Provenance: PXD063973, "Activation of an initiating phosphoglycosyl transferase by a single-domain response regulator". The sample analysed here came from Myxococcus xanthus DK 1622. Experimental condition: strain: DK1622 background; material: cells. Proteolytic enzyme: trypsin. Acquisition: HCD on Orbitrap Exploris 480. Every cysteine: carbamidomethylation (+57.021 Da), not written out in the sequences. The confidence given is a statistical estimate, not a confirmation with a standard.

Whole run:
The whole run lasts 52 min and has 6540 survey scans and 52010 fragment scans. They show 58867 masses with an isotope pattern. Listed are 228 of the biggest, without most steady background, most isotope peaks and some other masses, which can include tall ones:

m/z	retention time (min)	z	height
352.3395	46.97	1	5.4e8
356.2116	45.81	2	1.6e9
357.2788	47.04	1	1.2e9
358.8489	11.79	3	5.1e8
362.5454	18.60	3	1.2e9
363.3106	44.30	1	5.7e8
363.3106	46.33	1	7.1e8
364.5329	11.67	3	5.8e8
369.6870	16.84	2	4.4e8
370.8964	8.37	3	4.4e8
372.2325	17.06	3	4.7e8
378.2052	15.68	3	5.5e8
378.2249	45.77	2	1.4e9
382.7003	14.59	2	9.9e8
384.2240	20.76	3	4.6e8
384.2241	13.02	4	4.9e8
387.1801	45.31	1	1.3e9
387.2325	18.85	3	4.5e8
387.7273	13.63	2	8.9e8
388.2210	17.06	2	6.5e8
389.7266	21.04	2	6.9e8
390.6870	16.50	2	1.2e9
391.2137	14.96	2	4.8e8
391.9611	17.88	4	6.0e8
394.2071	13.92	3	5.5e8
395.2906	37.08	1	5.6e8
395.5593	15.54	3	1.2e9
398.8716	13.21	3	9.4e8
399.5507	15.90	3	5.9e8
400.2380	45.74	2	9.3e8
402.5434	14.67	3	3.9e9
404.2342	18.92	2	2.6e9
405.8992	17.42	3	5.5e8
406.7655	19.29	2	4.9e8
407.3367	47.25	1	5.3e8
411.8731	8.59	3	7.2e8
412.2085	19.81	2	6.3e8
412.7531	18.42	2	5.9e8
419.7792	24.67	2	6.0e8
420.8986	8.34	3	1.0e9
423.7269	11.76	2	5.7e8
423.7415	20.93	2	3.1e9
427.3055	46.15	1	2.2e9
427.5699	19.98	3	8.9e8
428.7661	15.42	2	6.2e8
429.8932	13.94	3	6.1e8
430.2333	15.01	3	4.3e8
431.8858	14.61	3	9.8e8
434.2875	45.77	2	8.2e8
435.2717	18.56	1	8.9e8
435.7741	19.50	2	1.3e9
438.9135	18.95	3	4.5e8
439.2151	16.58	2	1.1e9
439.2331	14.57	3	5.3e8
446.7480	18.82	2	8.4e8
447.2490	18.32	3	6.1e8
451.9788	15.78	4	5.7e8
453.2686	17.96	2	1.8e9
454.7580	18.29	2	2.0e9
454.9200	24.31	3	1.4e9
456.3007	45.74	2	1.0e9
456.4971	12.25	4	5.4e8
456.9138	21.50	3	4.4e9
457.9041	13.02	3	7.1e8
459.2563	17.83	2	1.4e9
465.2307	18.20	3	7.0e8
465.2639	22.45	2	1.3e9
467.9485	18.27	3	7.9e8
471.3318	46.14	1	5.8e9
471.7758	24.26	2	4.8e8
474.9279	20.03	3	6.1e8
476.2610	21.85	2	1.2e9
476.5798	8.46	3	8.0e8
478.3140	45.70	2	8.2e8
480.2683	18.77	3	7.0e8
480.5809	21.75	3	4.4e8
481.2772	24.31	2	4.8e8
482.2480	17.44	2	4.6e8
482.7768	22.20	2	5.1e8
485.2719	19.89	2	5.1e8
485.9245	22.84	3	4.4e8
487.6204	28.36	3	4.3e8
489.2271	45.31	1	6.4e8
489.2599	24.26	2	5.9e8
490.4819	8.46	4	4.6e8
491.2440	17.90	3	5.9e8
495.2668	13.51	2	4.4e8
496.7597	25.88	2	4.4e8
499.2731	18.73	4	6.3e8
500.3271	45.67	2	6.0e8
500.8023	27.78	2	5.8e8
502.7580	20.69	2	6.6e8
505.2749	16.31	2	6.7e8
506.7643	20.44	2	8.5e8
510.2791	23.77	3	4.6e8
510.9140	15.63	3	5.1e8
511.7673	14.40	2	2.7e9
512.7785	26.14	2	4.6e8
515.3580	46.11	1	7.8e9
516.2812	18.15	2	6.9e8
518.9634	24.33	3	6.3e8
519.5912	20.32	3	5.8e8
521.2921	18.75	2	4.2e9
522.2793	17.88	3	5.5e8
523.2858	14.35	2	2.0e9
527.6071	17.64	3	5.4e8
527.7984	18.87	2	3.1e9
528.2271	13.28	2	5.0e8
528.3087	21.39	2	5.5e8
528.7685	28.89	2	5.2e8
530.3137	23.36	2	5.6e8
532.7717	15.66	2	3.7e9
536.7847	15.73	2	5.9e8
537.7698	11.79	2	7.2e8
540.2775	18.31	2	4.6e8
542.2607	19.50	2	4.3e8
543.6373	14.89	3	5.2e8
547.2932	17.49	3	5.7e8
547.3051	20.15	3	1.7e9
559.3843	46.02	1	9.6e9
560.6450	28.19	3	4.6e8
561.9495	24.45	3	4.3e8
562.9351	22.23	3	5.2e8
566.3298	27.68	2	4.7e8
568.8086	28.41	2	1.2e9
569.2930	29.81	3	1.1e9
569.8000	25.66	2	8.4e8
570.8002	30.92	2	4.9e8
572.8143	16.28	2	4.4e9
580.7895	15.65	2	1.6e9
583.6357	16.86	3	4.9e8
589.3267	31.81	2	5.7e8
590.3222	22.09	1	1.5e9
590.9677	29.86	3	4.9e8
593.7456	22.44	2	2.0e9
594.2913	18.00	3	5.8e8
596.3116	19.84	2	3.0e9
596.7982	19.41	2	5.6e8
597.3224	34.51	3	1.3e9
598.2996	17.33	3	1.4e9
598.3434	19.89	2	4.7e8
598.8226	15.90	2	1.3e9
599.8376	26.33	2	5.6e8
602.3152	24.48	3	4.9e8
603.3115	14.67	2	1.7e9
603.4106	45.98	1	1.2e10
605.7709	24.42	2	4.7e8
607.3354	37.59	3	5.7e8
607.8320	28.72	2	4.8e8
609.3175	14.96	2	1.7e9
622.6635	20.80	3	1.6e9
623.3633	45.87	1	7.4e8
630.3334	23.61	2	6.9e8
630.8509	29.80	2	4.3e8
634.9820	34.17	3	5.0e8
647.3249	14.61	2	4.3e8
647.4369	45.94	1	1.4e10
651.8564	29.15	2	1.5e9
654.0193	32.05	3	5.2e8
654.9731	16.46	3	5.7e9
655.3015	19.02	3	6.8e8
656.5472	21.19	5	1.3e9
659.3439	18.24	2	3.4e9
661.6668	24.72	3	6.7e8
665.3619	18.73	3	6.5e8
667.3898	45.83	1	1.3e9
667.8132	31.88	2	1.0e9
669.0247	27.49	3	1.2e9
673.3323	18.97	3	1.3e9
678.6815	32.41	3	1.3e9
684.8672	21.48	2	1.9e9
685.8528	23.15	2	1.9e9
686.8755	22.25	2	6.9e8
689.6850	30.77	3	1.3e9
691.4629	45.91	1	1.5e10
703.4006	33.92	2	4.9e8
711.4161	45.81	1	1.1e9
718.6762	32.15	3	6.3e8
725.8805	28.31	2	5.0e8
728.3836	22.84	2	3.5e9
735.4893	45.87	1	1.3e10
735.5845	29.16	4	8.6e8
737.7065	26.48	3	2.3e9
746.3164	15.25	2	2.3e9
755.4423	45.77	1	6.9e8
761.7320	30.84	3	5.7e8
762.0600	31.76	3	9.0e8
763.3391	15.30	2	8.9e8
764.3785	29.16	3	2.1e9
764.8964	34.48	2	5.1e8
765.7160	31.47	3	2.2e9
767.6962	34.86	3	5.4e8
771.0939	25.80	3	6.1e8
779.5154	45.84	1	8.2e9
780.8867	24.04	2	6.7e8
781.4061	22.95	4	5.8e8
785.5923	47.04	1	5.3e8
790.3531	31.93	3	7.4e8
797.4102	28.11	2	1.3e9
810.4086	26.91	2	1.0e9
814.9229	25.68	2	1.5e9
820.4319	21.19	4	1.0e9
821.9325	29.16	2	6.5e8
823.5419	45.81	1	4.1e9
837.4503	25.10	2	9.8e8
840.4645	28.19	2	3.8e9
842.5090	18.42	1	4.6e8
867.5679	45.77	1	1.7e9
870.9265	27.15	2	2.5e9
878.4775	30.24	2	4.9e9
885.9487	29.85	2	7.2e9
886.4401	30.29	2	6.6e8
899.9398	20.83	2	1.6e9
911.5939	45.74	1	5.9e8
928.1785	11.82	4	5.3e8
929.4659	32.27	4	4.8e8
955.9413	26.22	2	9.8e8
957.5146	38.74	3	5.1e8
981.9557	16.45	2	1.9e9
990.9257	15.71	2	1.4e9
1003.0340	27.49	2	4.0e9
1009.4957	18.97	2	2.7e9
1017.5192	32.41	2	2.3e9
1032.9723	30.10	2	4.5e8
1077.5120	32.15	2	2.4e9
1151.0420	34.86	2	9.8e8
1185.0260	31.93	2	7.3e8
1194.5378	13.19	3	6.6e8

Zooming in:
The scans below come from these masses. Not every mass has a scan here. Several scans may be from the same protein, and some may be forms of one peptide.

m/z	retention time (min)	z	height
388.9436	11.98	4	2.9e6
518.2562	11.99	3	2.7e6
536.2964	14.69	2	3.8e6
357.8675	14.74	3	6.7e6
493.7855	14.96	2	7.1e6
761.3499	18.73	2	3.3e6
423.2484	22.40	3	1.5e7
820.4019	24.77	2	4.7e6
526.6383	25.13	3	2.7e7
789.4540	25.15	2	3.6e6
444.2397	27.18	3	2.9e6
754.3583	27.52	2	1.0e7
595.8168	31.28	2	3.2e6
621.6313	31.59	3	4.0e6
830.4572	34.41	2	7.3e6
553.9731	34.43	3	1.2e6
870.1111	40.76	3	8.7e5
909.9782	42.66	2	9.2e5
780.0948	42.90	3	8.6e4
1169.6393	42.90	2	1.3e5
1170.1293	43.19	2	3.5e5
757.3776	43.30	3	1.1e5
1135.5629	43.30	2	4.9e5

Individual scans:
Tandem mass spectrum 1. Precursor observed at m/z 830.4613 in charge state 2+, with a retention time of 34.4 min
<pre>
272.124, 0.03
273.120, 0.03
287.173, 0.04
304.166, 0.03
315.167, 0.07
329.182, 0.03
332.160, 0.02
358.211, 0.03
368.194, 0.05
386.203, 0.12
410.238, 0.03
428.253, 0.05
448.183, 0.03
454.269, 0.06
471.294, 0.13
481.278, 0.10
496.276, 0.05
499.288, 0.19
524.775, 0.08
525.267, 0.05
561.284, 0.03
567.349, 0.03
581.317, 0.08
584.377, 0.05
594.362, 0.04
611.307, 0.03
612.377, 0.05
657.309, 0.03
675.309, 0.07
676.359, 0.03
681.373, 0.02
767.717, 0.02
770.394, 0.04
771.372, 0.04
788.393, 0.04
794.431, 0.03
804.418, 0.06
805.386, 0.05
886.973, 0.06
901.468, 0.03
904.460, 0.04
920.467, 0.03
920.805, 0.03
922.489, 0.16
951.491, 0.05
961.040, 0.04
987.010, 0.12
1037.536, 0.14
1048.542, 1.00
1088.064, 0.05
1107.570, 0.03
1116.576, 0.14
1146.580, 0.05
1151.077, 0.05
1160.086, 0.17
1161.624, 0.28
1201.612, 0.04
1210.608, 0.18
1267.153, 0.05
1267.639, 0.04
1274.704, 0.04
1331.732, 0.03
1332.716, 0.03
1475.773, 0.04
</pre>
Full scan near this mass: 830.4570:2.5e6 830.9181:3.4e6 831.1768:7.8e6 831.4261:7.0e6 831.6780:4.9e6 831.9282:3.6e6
Fragment assignments: y2 +ER 304.166, y6 676.359, y8 +GA 804.418, y9 +F 951.491, y10 +P 1048.542, y10++ 524.775, y11 +L 1161.624, y11++ 581.317, y12 +I 1274.704, y13 +G 1331.732, y15 +SG 1475.773, b4 329.182, b5 +G 386.203, b6 +I 499.288, b7 +L 612.377, b5-H2O 368.194, b6-H2O 481.278, b7-H2O 594.362, a5 358.211, a6 471.294, a7 584.377, internal LSGG 315.167
Proposed peptide: ALSGGILPFGATLASER
Confidence in the match: 0.90

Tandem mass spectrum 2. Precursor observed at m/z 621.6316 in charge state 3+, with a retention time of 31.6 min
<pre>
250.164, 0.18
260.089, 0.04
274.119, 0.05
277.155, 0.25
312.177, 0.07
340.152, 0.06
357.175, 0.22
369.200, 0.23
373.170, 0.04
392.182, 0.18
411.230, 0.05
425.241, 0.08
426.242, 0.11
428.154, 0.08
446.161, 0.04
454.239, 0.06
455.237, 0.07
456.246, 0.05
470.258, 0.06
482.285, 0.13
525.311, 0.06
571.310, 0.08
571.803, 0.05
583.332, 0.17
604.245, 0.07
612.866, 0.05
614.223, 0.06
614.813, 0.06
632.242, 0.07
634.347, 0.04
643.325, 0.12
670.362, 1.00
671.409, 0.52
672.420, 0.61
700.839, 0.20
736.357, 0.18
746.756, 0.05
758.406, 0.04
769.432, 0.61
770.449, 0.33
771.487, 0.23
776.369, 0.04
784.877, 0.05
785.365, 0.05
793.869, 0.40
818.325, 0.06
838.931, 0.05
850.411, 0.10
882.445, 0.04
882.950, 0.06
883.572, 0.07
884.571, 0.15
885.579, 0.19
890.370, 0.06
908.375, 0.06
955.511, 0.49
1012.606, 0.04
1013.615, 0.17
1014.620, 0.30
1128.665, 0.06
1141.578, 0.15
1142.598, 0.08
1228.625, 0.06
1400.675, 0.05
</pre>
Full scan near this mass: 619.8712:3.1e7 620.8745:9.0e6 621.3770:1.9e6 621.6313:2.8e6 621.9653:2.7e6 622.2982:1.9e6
Fragment assignments: y2 +HR 312.177, y3 +G 369.200, y4 +L 482.285, y5 +T 583.332, y6 +S 670.362, y7 +V 769.432, y8 +W 955.511, y9 +W 1141.578, y10 +S 1228.625, y10++ 614.813, y11++ +G 643.325, y12 +N[Deamidated] 1400.675, y12++ 700.839, y13++ +A 736.357, y14++ +D 793.869, y15++ +L 850.411, b2 +YL 277.155, b3 +D 392.182, b8 908.375, y14-NH3++ 785.365, b8-H2O 890.370, internal N[Deamidated]GS 260.089, internal SW 274.119
Proposed peptide: YLDAN[Deamidated]GSWWVSTLGHR
Confidence in the match: 0.99

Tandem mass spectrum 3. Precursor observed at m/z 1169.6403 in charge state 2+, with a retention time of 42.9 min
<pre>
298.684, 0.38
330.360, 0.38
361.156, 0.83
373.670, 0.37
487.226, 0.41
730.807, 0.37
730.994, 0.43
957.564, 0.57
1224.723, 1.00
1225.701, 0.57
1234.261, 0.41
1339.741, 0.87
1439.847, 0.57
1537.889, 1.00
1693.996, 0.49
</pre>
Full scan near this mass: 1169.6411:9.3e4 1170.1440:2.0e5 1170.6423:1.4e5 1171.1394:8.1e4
Fragment assignments: y9 957.564, y12 +PAV 1224.723, y13 +D 1339.741, y15 +VV 1537.889, b3 +TCV 361.156
Proposed peptide: TCVIGNGVVVDPAVLVGEIDALK
Confidence in the match: 0.90

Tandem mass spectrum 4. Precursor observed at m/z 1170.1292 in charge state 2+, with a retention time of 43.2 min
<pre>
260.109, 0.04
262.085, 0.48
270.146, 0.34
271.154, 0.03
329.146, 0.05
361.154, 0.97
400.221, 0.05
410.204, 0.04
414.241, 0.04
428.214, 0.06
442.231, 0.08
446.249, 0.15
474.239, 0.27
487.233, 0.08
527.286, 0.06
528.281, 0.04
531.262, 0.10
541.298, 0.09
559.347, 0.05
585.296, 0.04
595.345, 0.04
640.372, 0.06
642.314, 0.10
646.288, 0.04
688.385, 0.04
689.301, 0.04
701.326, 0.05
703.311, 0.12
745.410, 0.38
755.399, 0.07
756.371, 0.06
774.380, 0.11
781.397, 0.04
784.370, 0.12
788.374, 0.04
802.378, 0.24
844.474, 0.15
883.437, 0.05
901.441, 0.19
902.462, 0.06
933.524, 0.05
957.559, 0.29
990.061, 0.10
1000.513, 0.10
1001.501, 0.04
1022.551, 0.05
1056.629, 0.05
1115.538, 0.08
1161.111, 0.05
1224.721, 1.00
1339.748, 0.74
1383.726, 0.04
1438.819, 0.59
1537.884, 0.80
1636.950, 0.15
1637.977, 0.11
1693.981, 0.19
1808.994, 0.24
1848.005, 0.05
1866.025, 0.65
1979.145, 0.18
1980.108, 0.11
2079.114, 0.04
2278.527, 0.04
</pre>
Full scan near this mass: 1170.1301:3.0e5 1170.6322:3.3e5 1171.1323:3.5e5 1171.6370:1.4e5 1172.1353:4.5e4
Against scan 3, this peptide measures about 0.98 Da heavier. The peaks in common include that scan's b3, y9, y12, y13 and y15.
Fragment assignments: y5 559.347, y6 +E 688.385, y7 +G 745.410, y8 +V 844.474, y9 +L 957.559, y10 +V 1056.629, y12 +PA 1224.721, y13 +D 1339.748, y14 +V 1438.819, y15 +V 1537.884, y16 +V 1636.950, y17 +G 1693.981, y18 +N[Deamidated] 1808.994, y19 +G 1866.025, y19++ 933.524, y20++ +I 990.061, b2 +TC 262.085, b3 +V 361.154, b4 +I 474.239, b5 +G 531.262, b6 +N[Deamidated] 646.288, b7 +G 703.311, b8 +V 802.378, b9 +V 901.441, b10 +V 1000.513, b11 +D 1115.538, y19-H2O 1848.005, b8-H2O 784.370, b9-H2O 883.437, a8 774.380, precursor-H2O++ 1161.111, internal GN[Deamidated]GV 329.146
Proposed peptide: TCVIGN[Deamidated]GVVVDPAVLVGEIDALK
Confidence in the match: 0.99

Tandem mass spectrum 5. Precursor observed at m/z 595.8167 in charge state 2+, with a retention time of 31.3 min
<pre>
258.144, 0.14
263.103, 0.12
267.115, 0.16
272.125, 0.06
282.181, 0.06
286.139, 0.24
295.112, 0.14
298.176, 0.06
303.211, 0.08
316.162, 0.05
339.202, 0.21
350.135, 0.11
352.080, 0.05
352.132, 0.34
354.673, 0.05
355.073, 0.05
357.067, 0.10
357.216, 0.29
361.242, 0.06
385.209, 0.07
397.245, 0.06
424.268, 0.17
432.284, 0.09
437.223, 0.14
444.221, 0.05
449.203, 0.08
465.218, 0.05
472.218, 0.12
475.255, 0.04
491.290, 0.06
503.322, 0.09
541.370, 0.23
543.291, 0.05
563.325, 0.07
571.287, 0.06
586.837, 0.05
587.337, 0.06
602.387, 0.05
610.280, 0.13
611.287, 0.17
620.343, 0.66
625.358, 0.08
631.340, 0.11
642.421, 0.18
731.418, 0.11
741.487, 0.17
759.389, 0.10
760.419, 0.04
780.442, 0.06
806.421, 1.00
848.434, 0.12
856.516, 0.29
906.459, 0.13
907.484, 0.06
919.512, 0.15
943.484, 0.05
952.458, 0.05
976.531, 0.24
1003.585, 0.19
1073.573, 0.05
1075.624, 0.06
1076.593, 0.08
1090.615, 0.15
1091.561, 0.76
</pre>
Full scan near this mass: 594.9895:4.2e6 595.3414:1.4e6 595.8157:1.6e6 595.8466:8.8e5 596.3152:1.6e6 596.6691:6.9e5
Fragment assignments: y3 +LTK 361.242, y4 +A 432.284, y5 +M 563.325, y6 +G 620.343, y7 +W 806.421, y8 +L 919.512, y9 +G 976.531, y10 +N[Deamidated] 1091.561, b3 +VN[Deamidated]G 272.125, b4 +L 385.209, b5 +W 571.287, b9 943.484, b6-NH3 611.287, a4 357.216, a5 543.291, internal N[Deamidated]GL 286.139, internal N[Deamidated]GLW 472.218
Proposed peptide: VN[Deamidated]GLWGMALTK
Confidence in the match: 0.99

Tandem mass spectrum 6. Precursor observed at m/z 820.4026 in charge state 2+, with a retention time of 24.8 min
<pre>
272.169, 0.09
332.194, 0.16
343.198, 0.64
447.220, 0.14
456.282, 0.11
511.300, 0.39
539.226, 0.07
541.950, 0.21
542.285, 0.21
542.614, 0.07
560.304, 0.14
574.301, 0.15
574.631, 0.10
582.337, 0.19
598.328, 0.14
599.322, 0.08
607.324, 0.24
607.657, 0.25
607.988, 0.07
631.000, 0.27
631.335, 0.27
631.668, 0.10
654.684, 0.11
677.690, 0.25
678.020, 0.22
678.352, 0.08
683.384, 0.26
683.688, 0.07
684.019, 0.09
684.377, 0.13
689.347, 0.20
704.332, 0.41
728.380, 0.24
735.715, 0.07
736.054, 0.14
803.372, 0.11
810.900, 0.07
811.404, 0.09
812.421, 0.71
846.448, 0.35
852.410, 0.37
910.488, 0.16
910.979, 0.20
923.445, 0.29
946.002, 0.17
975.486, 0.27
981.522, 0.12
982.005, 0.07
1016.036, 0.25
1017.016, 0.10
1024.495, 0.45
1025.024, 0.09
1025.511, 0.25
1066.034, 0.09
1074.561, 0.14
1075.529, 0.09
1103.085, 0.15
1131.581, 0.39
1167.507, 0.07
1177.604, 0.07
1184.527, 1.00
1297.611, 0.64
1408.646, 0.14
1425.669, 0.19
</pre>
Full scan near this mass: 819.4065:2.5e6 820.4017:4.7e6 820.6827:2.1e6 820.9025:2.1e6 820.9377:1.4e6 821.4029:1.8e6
Fragment assignments: y3 +GQK 332.194, y4 +D 447.220, y5 +L 560.304, y6 +E 689.347, y7 +Y 852.410, y8 +A 923.445, y9 +T 1024.495, y10 +C 1184.527, y11 +I 1297.611, y12 +Q 1425.669, b3 +TLQ 343.198, b4 +I 456.282, y10-NH3 1167.507, y12-NH3 1408.646, y12-H2O++ 704.332, precursor-H2O++ 811.404
Proposed peptide: TLQICTAYELDGQK
Confidence in the match: 0.99
Probable co-eluting peptide: RGQGPETTIVHHAAPAPVAASVGVEYTAPAAPR, 4+, precursor 820.43. Ions: y5 511.300, y6 582.337, y7 683.384, y8 846.448, y9 975.486, y10 1074.561, y11 1131.581

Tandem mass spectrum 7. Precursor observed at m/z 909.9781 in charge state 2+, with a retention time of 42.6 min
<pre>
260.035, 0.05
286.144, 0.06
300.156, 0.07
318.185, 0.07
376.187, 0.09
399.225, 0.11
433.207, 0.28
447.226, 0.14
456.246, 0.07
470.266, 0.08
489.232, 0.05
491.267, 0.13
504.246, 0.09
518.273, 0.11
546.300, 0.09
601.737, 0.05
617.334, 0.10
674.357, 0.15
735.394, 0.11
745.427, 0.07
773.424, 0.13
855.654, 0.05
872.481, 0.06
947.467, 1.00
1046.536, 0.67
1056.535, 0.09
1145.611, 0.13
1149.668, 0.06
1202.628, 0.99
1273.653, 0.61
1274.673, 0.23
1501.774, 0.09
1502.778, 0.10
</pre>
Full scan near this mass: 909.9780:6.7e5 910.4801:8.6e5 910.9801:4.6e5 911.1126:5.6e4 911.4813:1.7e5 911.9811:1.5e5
Fragment assignments: y4 491.267, y6 +ML 735.394, y8 +PD 947.467, y9 +V 1046.536, y10 +V 1145.611, y11 +G 1202.628, y12 +A 1273.653, y14 +DL 1501.774, b3 +FAV 318.185, b4 +D 433.207, b5 +L 546.300, b6 +A 617.334, b7 +G 674.357, b8 +V 773.424, b9 +V 872.481, a8 745.427, internal DLA 300.156, internal AVDL 399.225, y14 isotope 1502.778
Proposed peptide: FAVDLAGVVPDMLCLAK
Confidence in the match: 0.99

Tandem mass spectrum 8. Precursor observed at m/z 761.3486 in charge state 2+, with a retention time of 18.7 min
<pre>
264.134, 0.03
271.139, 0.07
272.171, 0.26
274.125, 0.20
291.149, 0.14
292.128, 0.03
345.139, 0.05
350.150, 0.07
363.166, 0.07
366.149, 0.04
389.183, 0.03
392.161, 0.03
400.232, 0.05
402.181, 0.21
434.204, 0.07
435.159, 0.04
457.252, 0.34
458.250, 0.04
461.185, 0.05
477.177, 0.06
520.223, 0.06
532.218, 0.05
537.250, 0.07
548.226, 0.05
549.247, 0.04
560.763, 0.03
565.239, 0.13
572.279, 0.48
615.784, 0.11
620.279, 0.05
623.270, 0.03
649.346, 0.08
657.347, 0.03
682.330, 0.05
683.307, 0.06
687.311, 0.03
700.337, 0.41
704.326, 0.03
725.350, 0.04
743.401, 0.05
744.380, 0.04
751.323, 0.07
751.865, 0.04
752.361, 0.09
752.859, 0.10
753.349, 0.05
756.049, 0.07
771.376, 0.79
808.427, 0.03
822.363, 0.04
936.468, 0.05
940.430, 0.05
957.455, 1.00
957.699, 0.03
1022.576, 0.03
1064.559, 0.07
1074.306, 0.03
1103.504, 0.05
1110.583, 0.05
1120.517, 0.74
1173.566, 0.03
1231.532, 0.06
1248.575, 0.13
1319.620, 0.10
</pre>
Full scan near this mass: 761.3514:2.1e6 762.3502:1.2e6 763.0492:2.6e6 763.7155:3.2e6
Fragment assignments: y2 +PR 272.171, y3 +Q 400.232, y4 +G 457.252, y5 +N[Deamidated] 572.279, y6 +Q 700.337, y7 +A 771.376, y8 +W 957.455, y9 +Y 1120.517, y9++ 560.763, y10 +Q 1248.575, y11 +A 1319.620, b3 +MAA 274.125, b4 +Q 402.181, b5 +Y 565.239, b6 +W 751.323, b7 +A 822.363, y6-NH3 683.307, y8-NH3 940.430, y12-NH3++ 687.311, a5 537.250, internal QY-CO 264.134, internal AAQ 271.139, internal QY 292.128, internal YW 350.150, internal AQY 363.166, internal AAQY 434.204, internal AQYW 549.247
Proposed peptide: MAAQYWAQN[Deamidated]GQPR
Confidence in the match: 0.99

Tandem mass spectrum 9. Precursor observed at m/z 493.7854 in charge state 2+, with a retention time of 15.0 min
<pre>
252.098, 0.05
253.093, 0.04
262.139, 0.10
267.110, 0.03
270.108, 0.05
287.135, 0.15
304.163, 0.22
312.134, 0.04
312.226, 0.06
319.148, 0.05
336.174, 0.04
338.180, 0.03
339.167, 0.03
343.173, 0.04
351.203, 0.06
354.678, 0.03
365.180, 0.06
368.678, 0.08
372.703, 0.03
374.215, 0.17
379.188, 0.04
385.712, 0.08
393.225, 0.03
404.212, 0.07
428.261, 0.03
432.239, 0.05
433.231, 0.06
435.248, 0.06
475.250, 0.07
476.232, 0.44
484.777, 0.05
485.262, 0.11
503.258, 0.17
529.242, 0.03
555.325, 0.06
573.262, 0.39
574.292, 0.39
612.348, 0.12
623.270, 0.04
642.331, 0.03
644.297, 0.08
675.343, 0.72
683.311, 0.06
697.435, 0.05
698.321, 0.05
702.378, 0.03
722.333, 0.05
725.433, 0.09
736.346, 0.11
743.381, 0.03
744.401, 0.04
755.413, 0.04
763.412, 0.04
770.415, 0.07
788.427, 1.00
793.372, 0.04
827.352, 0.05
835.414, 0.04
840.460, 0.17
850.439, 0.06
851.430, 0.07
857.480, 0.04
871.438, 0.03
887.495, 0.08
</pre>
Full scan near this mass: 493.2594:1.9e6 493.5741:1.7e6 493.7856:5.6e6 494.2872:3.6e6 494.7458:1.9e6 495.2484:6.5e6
Fragment assignments: y4 374.215, y5 +E 503.258, y6 +A 574.292, y7 +T 675.343, y8 +L 788.427, y9 +V 887.495, b3 +VVL 312.226, y8-H2O 770.415, y8-H2O++ 385.712, y9-H2O++ 435.248, precursor-H2O++ 484.777
Proposed peptide: VVLTAEGAAR
Confidence in the match: 0.90

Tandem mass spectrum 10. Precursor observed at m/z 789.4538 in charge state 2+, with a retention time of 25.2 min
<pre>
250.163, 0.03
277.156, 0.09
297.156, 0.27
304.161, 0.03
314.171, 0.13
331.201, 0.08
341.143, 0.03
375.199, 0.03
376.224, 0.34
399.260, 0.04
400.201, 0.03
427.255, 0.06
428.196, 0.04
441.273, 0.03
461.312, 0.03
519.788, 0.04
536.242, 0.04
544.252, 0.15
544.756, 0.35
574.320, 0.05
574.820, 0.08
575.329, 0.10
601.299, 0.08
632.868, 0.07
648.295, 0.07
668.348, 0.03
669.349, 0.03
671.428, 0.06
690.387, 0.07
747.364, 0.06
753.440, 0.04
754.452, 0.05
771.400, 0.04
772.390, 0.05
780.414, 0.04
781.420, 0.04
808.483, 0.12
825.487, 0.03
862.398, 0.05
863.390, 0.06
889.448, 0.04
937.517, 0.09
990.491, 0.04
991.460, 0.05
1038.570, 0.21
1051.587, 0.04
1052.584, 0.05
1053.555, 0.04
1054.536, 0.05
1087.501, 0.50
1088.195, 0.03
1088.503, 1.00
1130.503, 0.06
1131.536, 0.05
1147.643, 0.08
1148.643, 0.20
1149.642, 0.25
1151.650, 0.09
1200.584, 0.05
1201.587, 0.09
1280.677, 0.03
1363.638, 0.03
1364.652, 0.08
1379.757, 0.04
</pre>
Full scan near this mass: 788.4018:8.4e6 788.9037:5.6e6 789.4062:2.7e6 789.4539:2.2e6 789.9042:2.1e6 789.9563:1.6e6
Fragment assignments: y6 671.428, y7 +H 808.483, y8 +E 937.517, y9 +T 1038.570, y9++ 519.788, y10 +L 1151.650, y11++ +L 632.868, y12 +D 1379.757, y12++ 690.387, b3 +VVD 314.171, b4 +L 427.255, a4 399.260
Proposed peptide: VVDLLTEHAQVVVR
Confidence in the match: 0.99

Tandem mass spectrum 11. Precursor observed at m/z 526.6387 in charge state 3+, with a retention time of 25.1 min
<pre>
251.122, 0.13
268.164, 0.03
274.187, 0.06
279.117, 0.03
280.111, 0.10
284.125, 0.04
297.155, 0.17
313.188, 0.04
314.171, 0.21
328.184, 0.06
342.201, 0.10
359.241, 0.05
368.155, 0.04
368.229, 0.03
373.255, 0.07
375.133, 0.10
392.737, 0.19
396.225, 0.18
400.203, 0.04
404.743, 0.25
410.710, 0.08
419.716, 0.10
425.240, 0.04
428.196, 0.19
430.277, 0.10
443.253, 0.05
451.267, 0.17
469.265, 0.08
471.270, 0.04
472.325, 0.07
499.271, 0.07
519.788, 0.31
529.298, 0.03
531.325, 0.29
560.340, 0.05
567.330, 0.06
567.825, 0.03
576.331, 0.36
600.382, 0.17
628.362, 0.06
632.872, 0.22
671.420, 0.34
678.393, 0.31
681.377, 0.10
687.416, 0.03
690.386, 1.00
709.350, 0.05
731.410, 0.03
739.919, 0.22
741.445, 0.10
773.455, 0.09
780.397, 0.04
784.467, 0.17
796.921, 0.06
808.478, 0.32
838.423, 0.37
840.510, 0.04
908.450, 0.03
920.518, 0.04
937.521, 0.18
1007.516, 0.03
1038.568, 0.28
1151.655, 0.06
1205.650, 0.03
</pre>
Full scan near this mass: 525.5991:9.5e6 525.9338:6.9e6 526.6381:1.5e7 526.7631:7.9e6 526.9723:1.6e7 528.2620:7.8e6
The same neutral mass as scan 10, in a different charge state and at about the same time. The peaks in common include scan 10's y6, y7, y8, y9, y9++, y10, y11++ and y12++.
Fragment assignments: y2 +VR 274.187, y3 +V 373.255, y4 +V 472.325, y5 +Q 600.382, y6 +A 671.420, y7 +H 808.478, y7++ 404.743, y8 +E 937.521, y8++ 469.265, y9 +T 1038.568, y9++ 519.788, y10 +L 1151.655, y10++ 576.331, y11++ +L 632.872, y12++ +D 690.386, y13++ +V 739.919, b3 +VVD 314.171, b11 1205.650, y10-H2O++ 567.330, y12-H2O++ 681.377, y13-NH3++ 731.410, internal VDL 328.184, internal DLL 342.201, internal TEH 368.155, internal DLLT 443.253
Proposed peptide: VVDLLTEHAQVVVR
Confidence in the match: 0.99
Probable co-eluting peptide: DVCFTAALR, 2+, precursor 526.76. Ions: y3 359.241, b3 375.133, y4 430.277, y5 531.325, y6 678.393, y7 838.423

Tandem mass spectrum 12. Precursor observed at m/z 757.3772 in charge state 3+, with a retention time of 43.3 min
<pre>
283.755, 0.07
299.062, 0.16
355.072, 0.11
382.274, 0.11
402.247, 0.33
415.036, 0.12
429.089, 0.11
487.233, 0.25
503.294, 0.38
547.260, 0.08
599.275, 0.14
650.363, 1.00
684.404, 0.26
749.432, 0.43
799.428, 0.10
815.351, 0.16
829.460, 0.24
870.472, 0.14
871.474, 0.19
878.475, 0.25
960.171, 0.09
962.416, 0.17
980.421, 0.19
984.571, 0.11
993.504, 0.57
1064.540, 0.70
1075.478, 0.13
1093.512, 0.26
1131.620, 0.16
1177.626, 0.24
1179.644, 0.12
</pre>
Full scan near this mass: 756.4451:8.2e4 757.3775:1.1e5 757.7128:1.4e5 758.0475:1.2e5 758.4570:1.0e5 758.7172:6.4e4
Fragment assignments: y4 402.247, y5 +T 503.294, y6 +F 650.363, y7 +V 749.432, y8 +E 878.475, y9 +D 993.504, y10 +A 1064.540, y11 +I 1177.626, b9 980.421, b10 +L 1093.512, b6-H2O 599.275, b8-H2O 815.351, b9-H2O 962.416
Proposed peptide: EATSEVDTFLIADEVFTGLGR
Confidence in the match: 0.90

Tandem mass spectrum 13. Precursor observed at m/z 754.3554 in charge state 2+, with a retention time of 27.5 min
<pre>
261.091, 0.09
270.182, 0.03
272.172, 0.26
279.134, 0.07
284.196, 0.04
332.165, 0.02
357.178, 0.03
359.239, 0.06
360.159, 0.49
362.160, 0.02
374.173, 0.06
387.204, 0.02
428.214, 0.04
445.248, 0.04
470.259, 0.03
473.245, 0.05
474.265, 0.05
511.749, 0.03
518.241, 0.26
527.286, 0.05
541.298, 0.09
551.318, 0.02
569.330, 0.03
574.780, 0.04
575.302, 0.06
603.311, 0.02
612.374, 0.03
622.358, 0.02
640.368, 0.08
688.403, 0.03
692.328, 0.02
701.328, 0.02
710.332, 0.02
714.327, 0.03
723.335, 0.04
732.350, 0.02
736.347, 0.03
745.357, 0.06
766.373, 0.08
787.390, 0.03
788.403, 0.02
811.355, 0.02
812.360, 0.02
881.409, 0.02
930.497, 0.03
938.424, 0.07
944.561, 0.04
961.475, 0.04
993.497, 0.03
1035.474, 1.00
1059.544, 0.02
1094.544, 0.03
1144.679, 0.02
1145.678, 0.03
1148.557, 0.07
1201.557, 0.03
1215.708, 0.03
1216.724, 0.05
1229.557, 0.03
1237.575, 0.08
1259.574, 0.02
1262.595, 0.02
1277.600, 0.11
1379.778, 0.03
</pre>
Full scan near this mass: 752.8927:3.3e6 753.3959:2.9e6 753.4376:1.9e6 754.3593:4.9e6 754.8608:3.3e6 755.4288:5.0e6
Fragment assignments: y3 +LAR 359.239, y4 +D 474.265, y5 +E 603.311, y6 +Y 766.373, y7 +D 881.409, y8 +G 938.424, y9 +P 1035.474, y9++ 518.241, y10 +L 1148.557, y10++ 574.780, y11 +E 1277.600, b3 +VME 360.159, b4 +L 473.245, a3 332.165, a4 445.248, precursor-H2O++ 745.357, internal ME 261.091, internal MEL 374.173
Proposed peptide: VMELPGDYEDLAR
Confidence in the match: 0.99

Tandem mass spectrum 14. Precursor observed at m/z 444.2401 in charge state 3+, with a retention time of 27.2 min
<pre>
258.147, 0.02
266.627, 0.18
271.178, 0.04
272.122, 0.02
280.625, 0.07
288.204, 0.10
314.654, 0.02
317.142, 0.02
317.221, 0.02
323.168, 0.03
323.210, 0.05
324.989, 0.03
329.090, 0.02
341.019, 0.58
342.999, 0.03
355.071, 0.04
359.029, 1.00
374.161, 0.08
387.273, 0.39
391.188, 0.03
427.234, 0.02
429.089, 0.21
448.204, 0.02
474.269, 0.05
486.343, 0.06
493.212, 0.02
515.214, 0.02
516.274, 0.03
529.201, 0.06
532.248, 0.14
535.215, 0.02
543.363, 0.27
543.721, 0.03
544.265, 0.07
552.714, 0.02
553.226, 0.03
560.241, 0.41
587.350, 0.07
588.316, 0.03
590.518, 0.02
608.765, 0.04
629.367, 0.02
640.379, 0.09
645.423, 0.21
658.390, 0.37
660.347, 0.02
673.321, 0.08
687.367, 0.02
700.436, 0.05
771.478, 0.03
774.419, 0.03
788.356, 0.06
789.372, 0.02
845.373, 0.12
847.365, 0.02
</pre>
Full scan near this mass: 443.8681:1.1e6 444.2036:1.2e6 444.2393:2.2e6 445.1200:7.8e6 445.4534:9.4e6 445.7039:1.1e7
Fragment assignments: y2 +LR 288.204, y3 +V 387.273, y4 +V 486.343, y5 +G 543.363, y6 +D 658.390, y7 +L 771.478, b2 +RC 317.142, b3 +G 374.161, b4 +W 560.241, b4++ 280.625, b5 +L 673.321, b6 +D 788.356, b7 +G 845.373, y2-NH3 271.178, y6-H2O 640.379, a4 532.248, internal DGV 272.122
Proposed peptide: RCGWLDGVVLR
Confidence in the match: 0.99

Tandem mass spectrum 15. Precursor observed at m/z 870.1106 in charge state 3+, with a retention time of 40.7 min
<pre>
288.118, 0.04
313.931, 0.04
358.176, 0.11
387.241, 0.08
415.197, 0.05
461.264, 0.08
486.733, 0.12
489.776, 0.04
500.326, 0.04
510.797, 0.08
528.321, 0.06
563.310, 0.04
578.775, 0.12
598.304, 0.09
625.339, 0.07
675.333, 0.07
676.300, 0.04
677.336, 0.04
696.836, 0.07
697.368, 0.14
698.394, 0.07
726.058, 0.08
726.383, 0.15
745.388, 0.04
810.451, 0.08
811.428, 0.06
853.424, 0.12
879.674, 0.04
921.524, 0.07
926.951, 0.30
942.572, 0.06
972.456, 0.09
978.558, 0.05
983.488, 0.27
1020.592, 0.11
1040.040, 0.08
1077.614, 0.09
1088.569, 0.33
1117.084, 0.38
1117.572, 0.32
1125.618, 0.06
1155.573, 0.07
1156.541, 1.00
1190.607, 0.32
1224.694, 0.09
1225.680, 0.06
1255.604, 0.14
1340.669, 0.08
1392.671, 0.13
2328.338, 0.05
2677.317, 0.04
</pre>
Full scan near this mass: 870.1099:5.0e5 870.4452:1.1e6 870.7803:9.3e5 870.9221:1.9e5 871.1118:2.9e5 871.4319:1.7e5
Fragment assignments: y6 675.333, y9 +PAE 972.456, y9++ 486.733, y11 +PS 1156.541, y11++ 578.775, y12 +V 1255.604, y13 +H 1392.671, y13++ 696.836, y16++ +DVV 853.424, y17++ +F 926.951, y18++ +L 983.488, y19++ +L 1040.040, y20++ +P 1088.569, y21++ +G 1117.084, y22++ +F 1190.607, b10 1117.572, b3-H2O 358.176, b4-H2O 415.197, b6-H2O 625.339
Proposed peptide: EVFGPLLFDVVHVPSPAEEGGWAR
Confidence in the match: 0.99

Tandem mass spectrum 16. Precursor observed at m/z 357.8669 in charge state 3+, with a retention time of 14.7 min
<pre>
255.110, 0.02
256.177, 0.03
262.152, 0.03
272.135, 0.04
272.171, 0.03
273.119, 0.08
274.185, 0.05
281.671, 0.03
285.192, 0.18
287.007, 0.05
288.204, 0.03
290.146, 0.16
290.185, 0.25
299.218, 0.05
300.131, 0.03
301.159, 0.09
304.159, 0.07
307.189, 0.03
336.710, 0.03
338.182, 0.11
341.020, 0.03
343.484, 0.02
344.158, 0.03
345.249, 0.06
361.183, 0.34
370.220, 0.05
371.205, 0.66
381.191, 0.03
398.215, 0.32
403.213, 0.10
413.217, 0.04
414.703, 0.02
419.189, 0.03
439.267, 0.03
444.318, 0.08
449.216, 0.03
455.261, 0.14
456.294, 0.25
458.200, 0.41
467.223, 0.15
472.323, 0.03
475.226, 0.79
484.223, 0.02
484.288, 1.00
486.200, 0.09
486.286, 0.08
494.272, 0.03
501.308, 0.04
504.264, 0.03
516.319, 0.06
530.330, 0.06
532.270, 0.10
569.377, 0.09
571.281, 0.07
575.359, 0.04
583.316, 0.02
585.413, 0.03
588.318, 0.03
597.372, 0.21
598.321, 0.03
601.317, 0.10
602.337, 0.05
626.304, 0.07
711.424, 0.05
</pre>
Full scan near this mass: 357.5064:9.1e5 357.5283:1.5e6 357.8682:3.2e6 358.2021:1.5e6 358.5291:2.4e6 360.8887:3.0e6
Fragment assignments: y2 +DR 290.146, y3 +A 361.183, y4 +N 475.226, b2 +VR 256.177, b3 +D 371.205, b4 +L 484.288, b5 +L 597.372, y2-H2O 272.135, y2-NH3 273.119, y3-NH3 344.158, y4-NH3 458.200, y5-NH3 571.281, b5-H2O++ 290.185, a4 456.294, a5 569.377
Proposed peptide: VRDLLNADR
Confidence in the match: 0.99
Probable co-eluting peptide: RPSGPMVVVK, 3+, precursor 357.21. Ions: y3 345.249, b4 398.215, y4 444.318, y5 575.359

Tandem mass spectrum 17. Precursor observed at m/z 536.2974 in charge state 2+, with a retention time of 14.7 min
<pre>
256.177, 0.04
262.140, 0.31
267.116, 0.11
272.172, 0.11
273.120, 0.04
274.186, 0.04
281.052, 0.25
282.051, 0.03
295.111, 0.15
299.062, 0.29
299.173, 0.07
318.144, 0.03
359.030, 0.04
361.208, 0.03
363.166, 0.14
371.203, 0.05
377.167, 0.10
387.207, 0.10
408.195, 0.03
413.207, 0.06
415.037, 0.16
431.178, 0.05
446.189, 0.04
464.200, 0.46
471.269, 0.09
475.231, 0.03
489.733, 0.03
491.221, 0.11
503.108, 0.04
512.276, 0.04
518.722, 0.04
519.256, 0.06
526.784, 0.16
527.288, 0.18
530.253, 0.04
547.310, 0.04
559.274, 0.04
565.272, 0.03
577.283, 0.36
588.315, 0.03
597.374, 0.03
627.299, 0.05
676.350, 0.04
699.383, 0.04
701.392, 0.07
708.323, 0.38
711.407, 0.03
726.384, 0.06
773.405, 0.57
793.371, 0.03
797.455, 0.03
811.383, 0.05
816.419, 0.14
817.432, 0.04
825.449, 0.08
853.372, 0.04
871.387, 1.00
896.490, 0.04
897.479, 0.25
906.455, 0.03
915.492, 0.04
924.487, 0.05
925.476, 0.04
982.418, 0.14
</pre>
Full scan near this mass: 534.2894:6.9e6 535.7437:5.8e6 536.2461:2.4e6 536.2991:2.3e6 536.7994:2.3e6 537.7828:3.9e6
The same neutral mass as scan 16, in a different charge state and at about the same time. The peaks in common include that scan's b2, b3, b5 and y4.
Fragment assignments: y4 475.231, y5 +L 588.315, y6 +L 701.392, y7 +D 816.419, b2 +VR 256.177, b3 +D 371.203, b5 +LL 597.374, b6 +N 711.407, b8 +AD 897.479, y2-NH3 273.120, precursor-H2O++ 527.288
Proposed peptide: VRDLLNADR
Confidence in the match: 0.90
Probable co-eluting peptide: AQYMISDDK, 2+, precursor 535.74. Ions: y2 262.140, b3 363.166, y3 377.167, y4 464.200, y5 577.283, y6 708.323, y7 871.387

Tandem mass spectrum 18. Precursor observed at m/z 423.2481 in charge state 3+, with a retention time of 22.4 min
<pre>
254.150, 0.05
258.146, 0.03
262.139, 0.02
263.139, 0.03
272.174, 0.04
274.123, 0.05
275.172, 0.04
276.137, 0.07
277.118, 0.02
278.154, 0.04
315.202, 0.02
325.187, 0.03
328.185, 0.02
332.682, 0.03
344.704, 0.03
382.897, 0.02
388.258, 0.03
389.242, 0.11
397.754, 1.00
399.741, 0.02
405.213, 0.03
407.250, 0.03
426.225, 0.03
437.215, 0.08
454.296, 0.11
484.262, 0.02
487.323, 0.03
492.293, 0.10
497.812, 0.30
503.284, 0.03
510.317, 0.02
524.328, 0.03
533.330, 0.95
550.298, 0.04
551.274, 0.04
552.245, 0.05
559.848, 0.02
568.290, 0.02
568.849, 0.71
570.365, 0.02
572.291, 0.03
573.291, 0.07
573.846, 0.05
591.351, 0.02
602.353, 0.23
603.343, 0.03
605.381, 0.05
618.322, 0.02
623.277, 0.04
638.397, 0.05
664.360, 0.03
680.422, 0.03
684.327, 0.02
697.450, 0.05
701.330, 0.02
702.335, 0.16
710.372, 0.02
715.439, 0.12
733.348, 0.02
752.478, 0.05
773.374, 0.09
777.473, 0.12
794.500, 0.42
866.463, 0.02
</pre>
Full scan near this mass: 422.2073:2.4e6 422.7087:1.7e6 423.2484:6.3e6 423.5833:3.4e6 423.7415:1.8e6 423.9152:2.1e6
Fragment assignments: y2 +PR 272.174, y6 697.450, y7 +P 794.500, y7++ 397.754, y8++ +I 454.296, y9++ +S 497.812, y10++ +A 533.330, y11++ +A 568.849, b3 +MAA 274.123, y4-NH3 510.317, y6-NH3 680.422, y7-NH3 777.473, y7-NH3++ 389.242, y10-H2O++ 524.328, y11-H2O++ 559.848
Proposed peptide: MAASIPGLVRPR
Confidence in the match: 0.99
Probable co-eluting peptide: MIDVLQK, 2+, precursor 423.74. Ions: y2 275.172, y3 388.258, y4 487.323, y5 602.353, y6 715.439

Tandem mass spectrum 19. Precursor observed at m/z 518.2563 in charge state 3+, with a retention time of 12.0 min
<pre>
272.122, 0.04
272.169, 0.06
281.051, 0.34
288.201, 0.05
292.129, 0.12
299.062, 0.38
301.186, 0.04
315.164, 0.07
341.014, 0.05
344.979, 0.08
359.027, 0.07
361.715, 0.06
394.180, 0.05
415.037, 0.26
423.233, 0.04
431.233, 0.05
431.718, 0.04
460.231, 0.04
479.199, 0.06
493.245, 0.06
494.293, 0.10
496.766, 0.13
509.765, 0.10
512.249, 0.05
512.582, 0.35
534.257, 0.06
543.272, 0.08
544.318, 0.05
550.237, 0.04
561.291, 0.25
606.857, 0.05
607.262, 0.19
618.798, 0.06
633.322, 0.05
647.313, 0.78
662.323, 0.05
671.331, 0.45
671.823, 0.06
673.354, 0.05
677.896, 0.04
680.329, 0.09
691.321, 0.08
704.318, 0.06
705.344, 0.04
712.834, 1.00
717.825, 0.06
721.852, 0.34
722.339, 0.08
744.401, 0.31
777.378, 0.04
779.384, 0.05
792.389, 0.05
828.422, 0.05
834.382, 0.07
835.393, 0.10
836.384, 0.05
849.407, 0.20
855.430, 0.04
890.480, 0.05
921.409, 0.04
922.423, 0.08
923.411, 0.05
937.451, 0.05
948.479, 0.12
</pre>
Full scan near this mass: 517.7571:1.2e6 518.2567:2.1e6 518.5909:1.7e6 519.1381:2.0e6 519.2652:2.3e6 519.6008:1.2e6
Fragment assignments: y2 +PR 272.169, y8++ 423.233, y9++ +F 496.766, y10++ +E 561.291, y11++ +D 618.798, y12++ +G 647.313, y13++ +M 712.834, y8-NH3 828.422, y13-NH3++ 704.318, precursor-H2O+++ 512.249, precursor-NH3+++ 512.582
Proposed peptide: KMGDEFGTTTGRPR
Confidence in the match: 0.99

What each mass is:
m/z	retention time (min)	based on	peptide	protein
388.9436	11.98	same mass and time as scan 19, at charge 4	KMGDEFGTTTGRPR	purA
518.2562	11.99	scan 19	KMGDEFGTTTGRPR	purA
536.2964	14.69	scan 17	VRDLLNADR	purA
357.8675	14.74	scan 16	VRDLLNADR	purA
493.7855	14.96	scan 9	VVLTAEGAAR	-
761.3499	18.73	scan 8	MAAQYWAQN[Deamidated]GQPR	bioA
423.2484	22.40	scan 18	MAASIPGLVRPR	bioA
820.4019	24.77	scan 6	TLQICTAYELDGQK	purA
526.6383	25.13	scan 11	VVDLLTEHAQVVVR	purA
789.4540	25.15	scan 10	VVDLLTEHAQVVVR	purA
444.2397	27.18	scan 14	RCGWLDGVVLR	purA
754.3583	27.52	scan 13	VMELPGDYEDLAR	purA
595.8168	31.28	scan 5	VN[Deamidated]GLWGMALTK	purA
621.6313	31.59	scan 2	YLDAN[Deamidated]GSWWVSTLGHR	bioA
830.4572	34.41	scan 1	ALSGGILPFGATLASER	bioA
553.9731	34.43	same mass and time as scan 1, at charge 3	ALSGGILPFGATLASER	bioA
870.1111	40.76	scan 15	EVFGPLLFDVVHVPSPAEEGGWAR	bioA
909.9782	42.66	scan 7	FAVDLAGVVPDMLCLAK	bioA
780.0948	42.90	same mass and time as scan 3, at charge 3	TCVIGNGVVVDPAVLVGEIDALK	purA
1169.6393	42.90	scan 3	TCVIGNGVVVDPAVLVGEIDALK	purA
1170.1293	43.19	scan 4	TCVIGN[Deamidated]GVVVDPAVLVGEIDALK	purA
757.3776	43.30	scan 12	EATSEVDTFLIADEVFTGLGR	bioA
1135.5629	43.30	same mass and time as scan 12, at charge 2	EATSEVDTFLIADEVFTGLGR	bioA

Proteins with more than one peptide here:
- Scans 1, 2, 7, 8, 12, 15 and 18: 7 peptides of Adenosylmethionine-8-amino-7-oxononanoate aminotransferase (bioA, Q1DFH5). These scans cover residues 49-64, 136-148, 177-200, 244-264, 269-302 and 361-372 of its 443 residues.
- Scans 3, 4, 5, 6, 10, 11, 13, 14, 16, 17 and 19: 8 peptides of Adenylosuccinate synthetase (purA, Q1D936). These scans cover residues 19-32, 65-87, 149-157, 298-322, 327-337 and 346-372 of its 436 residues.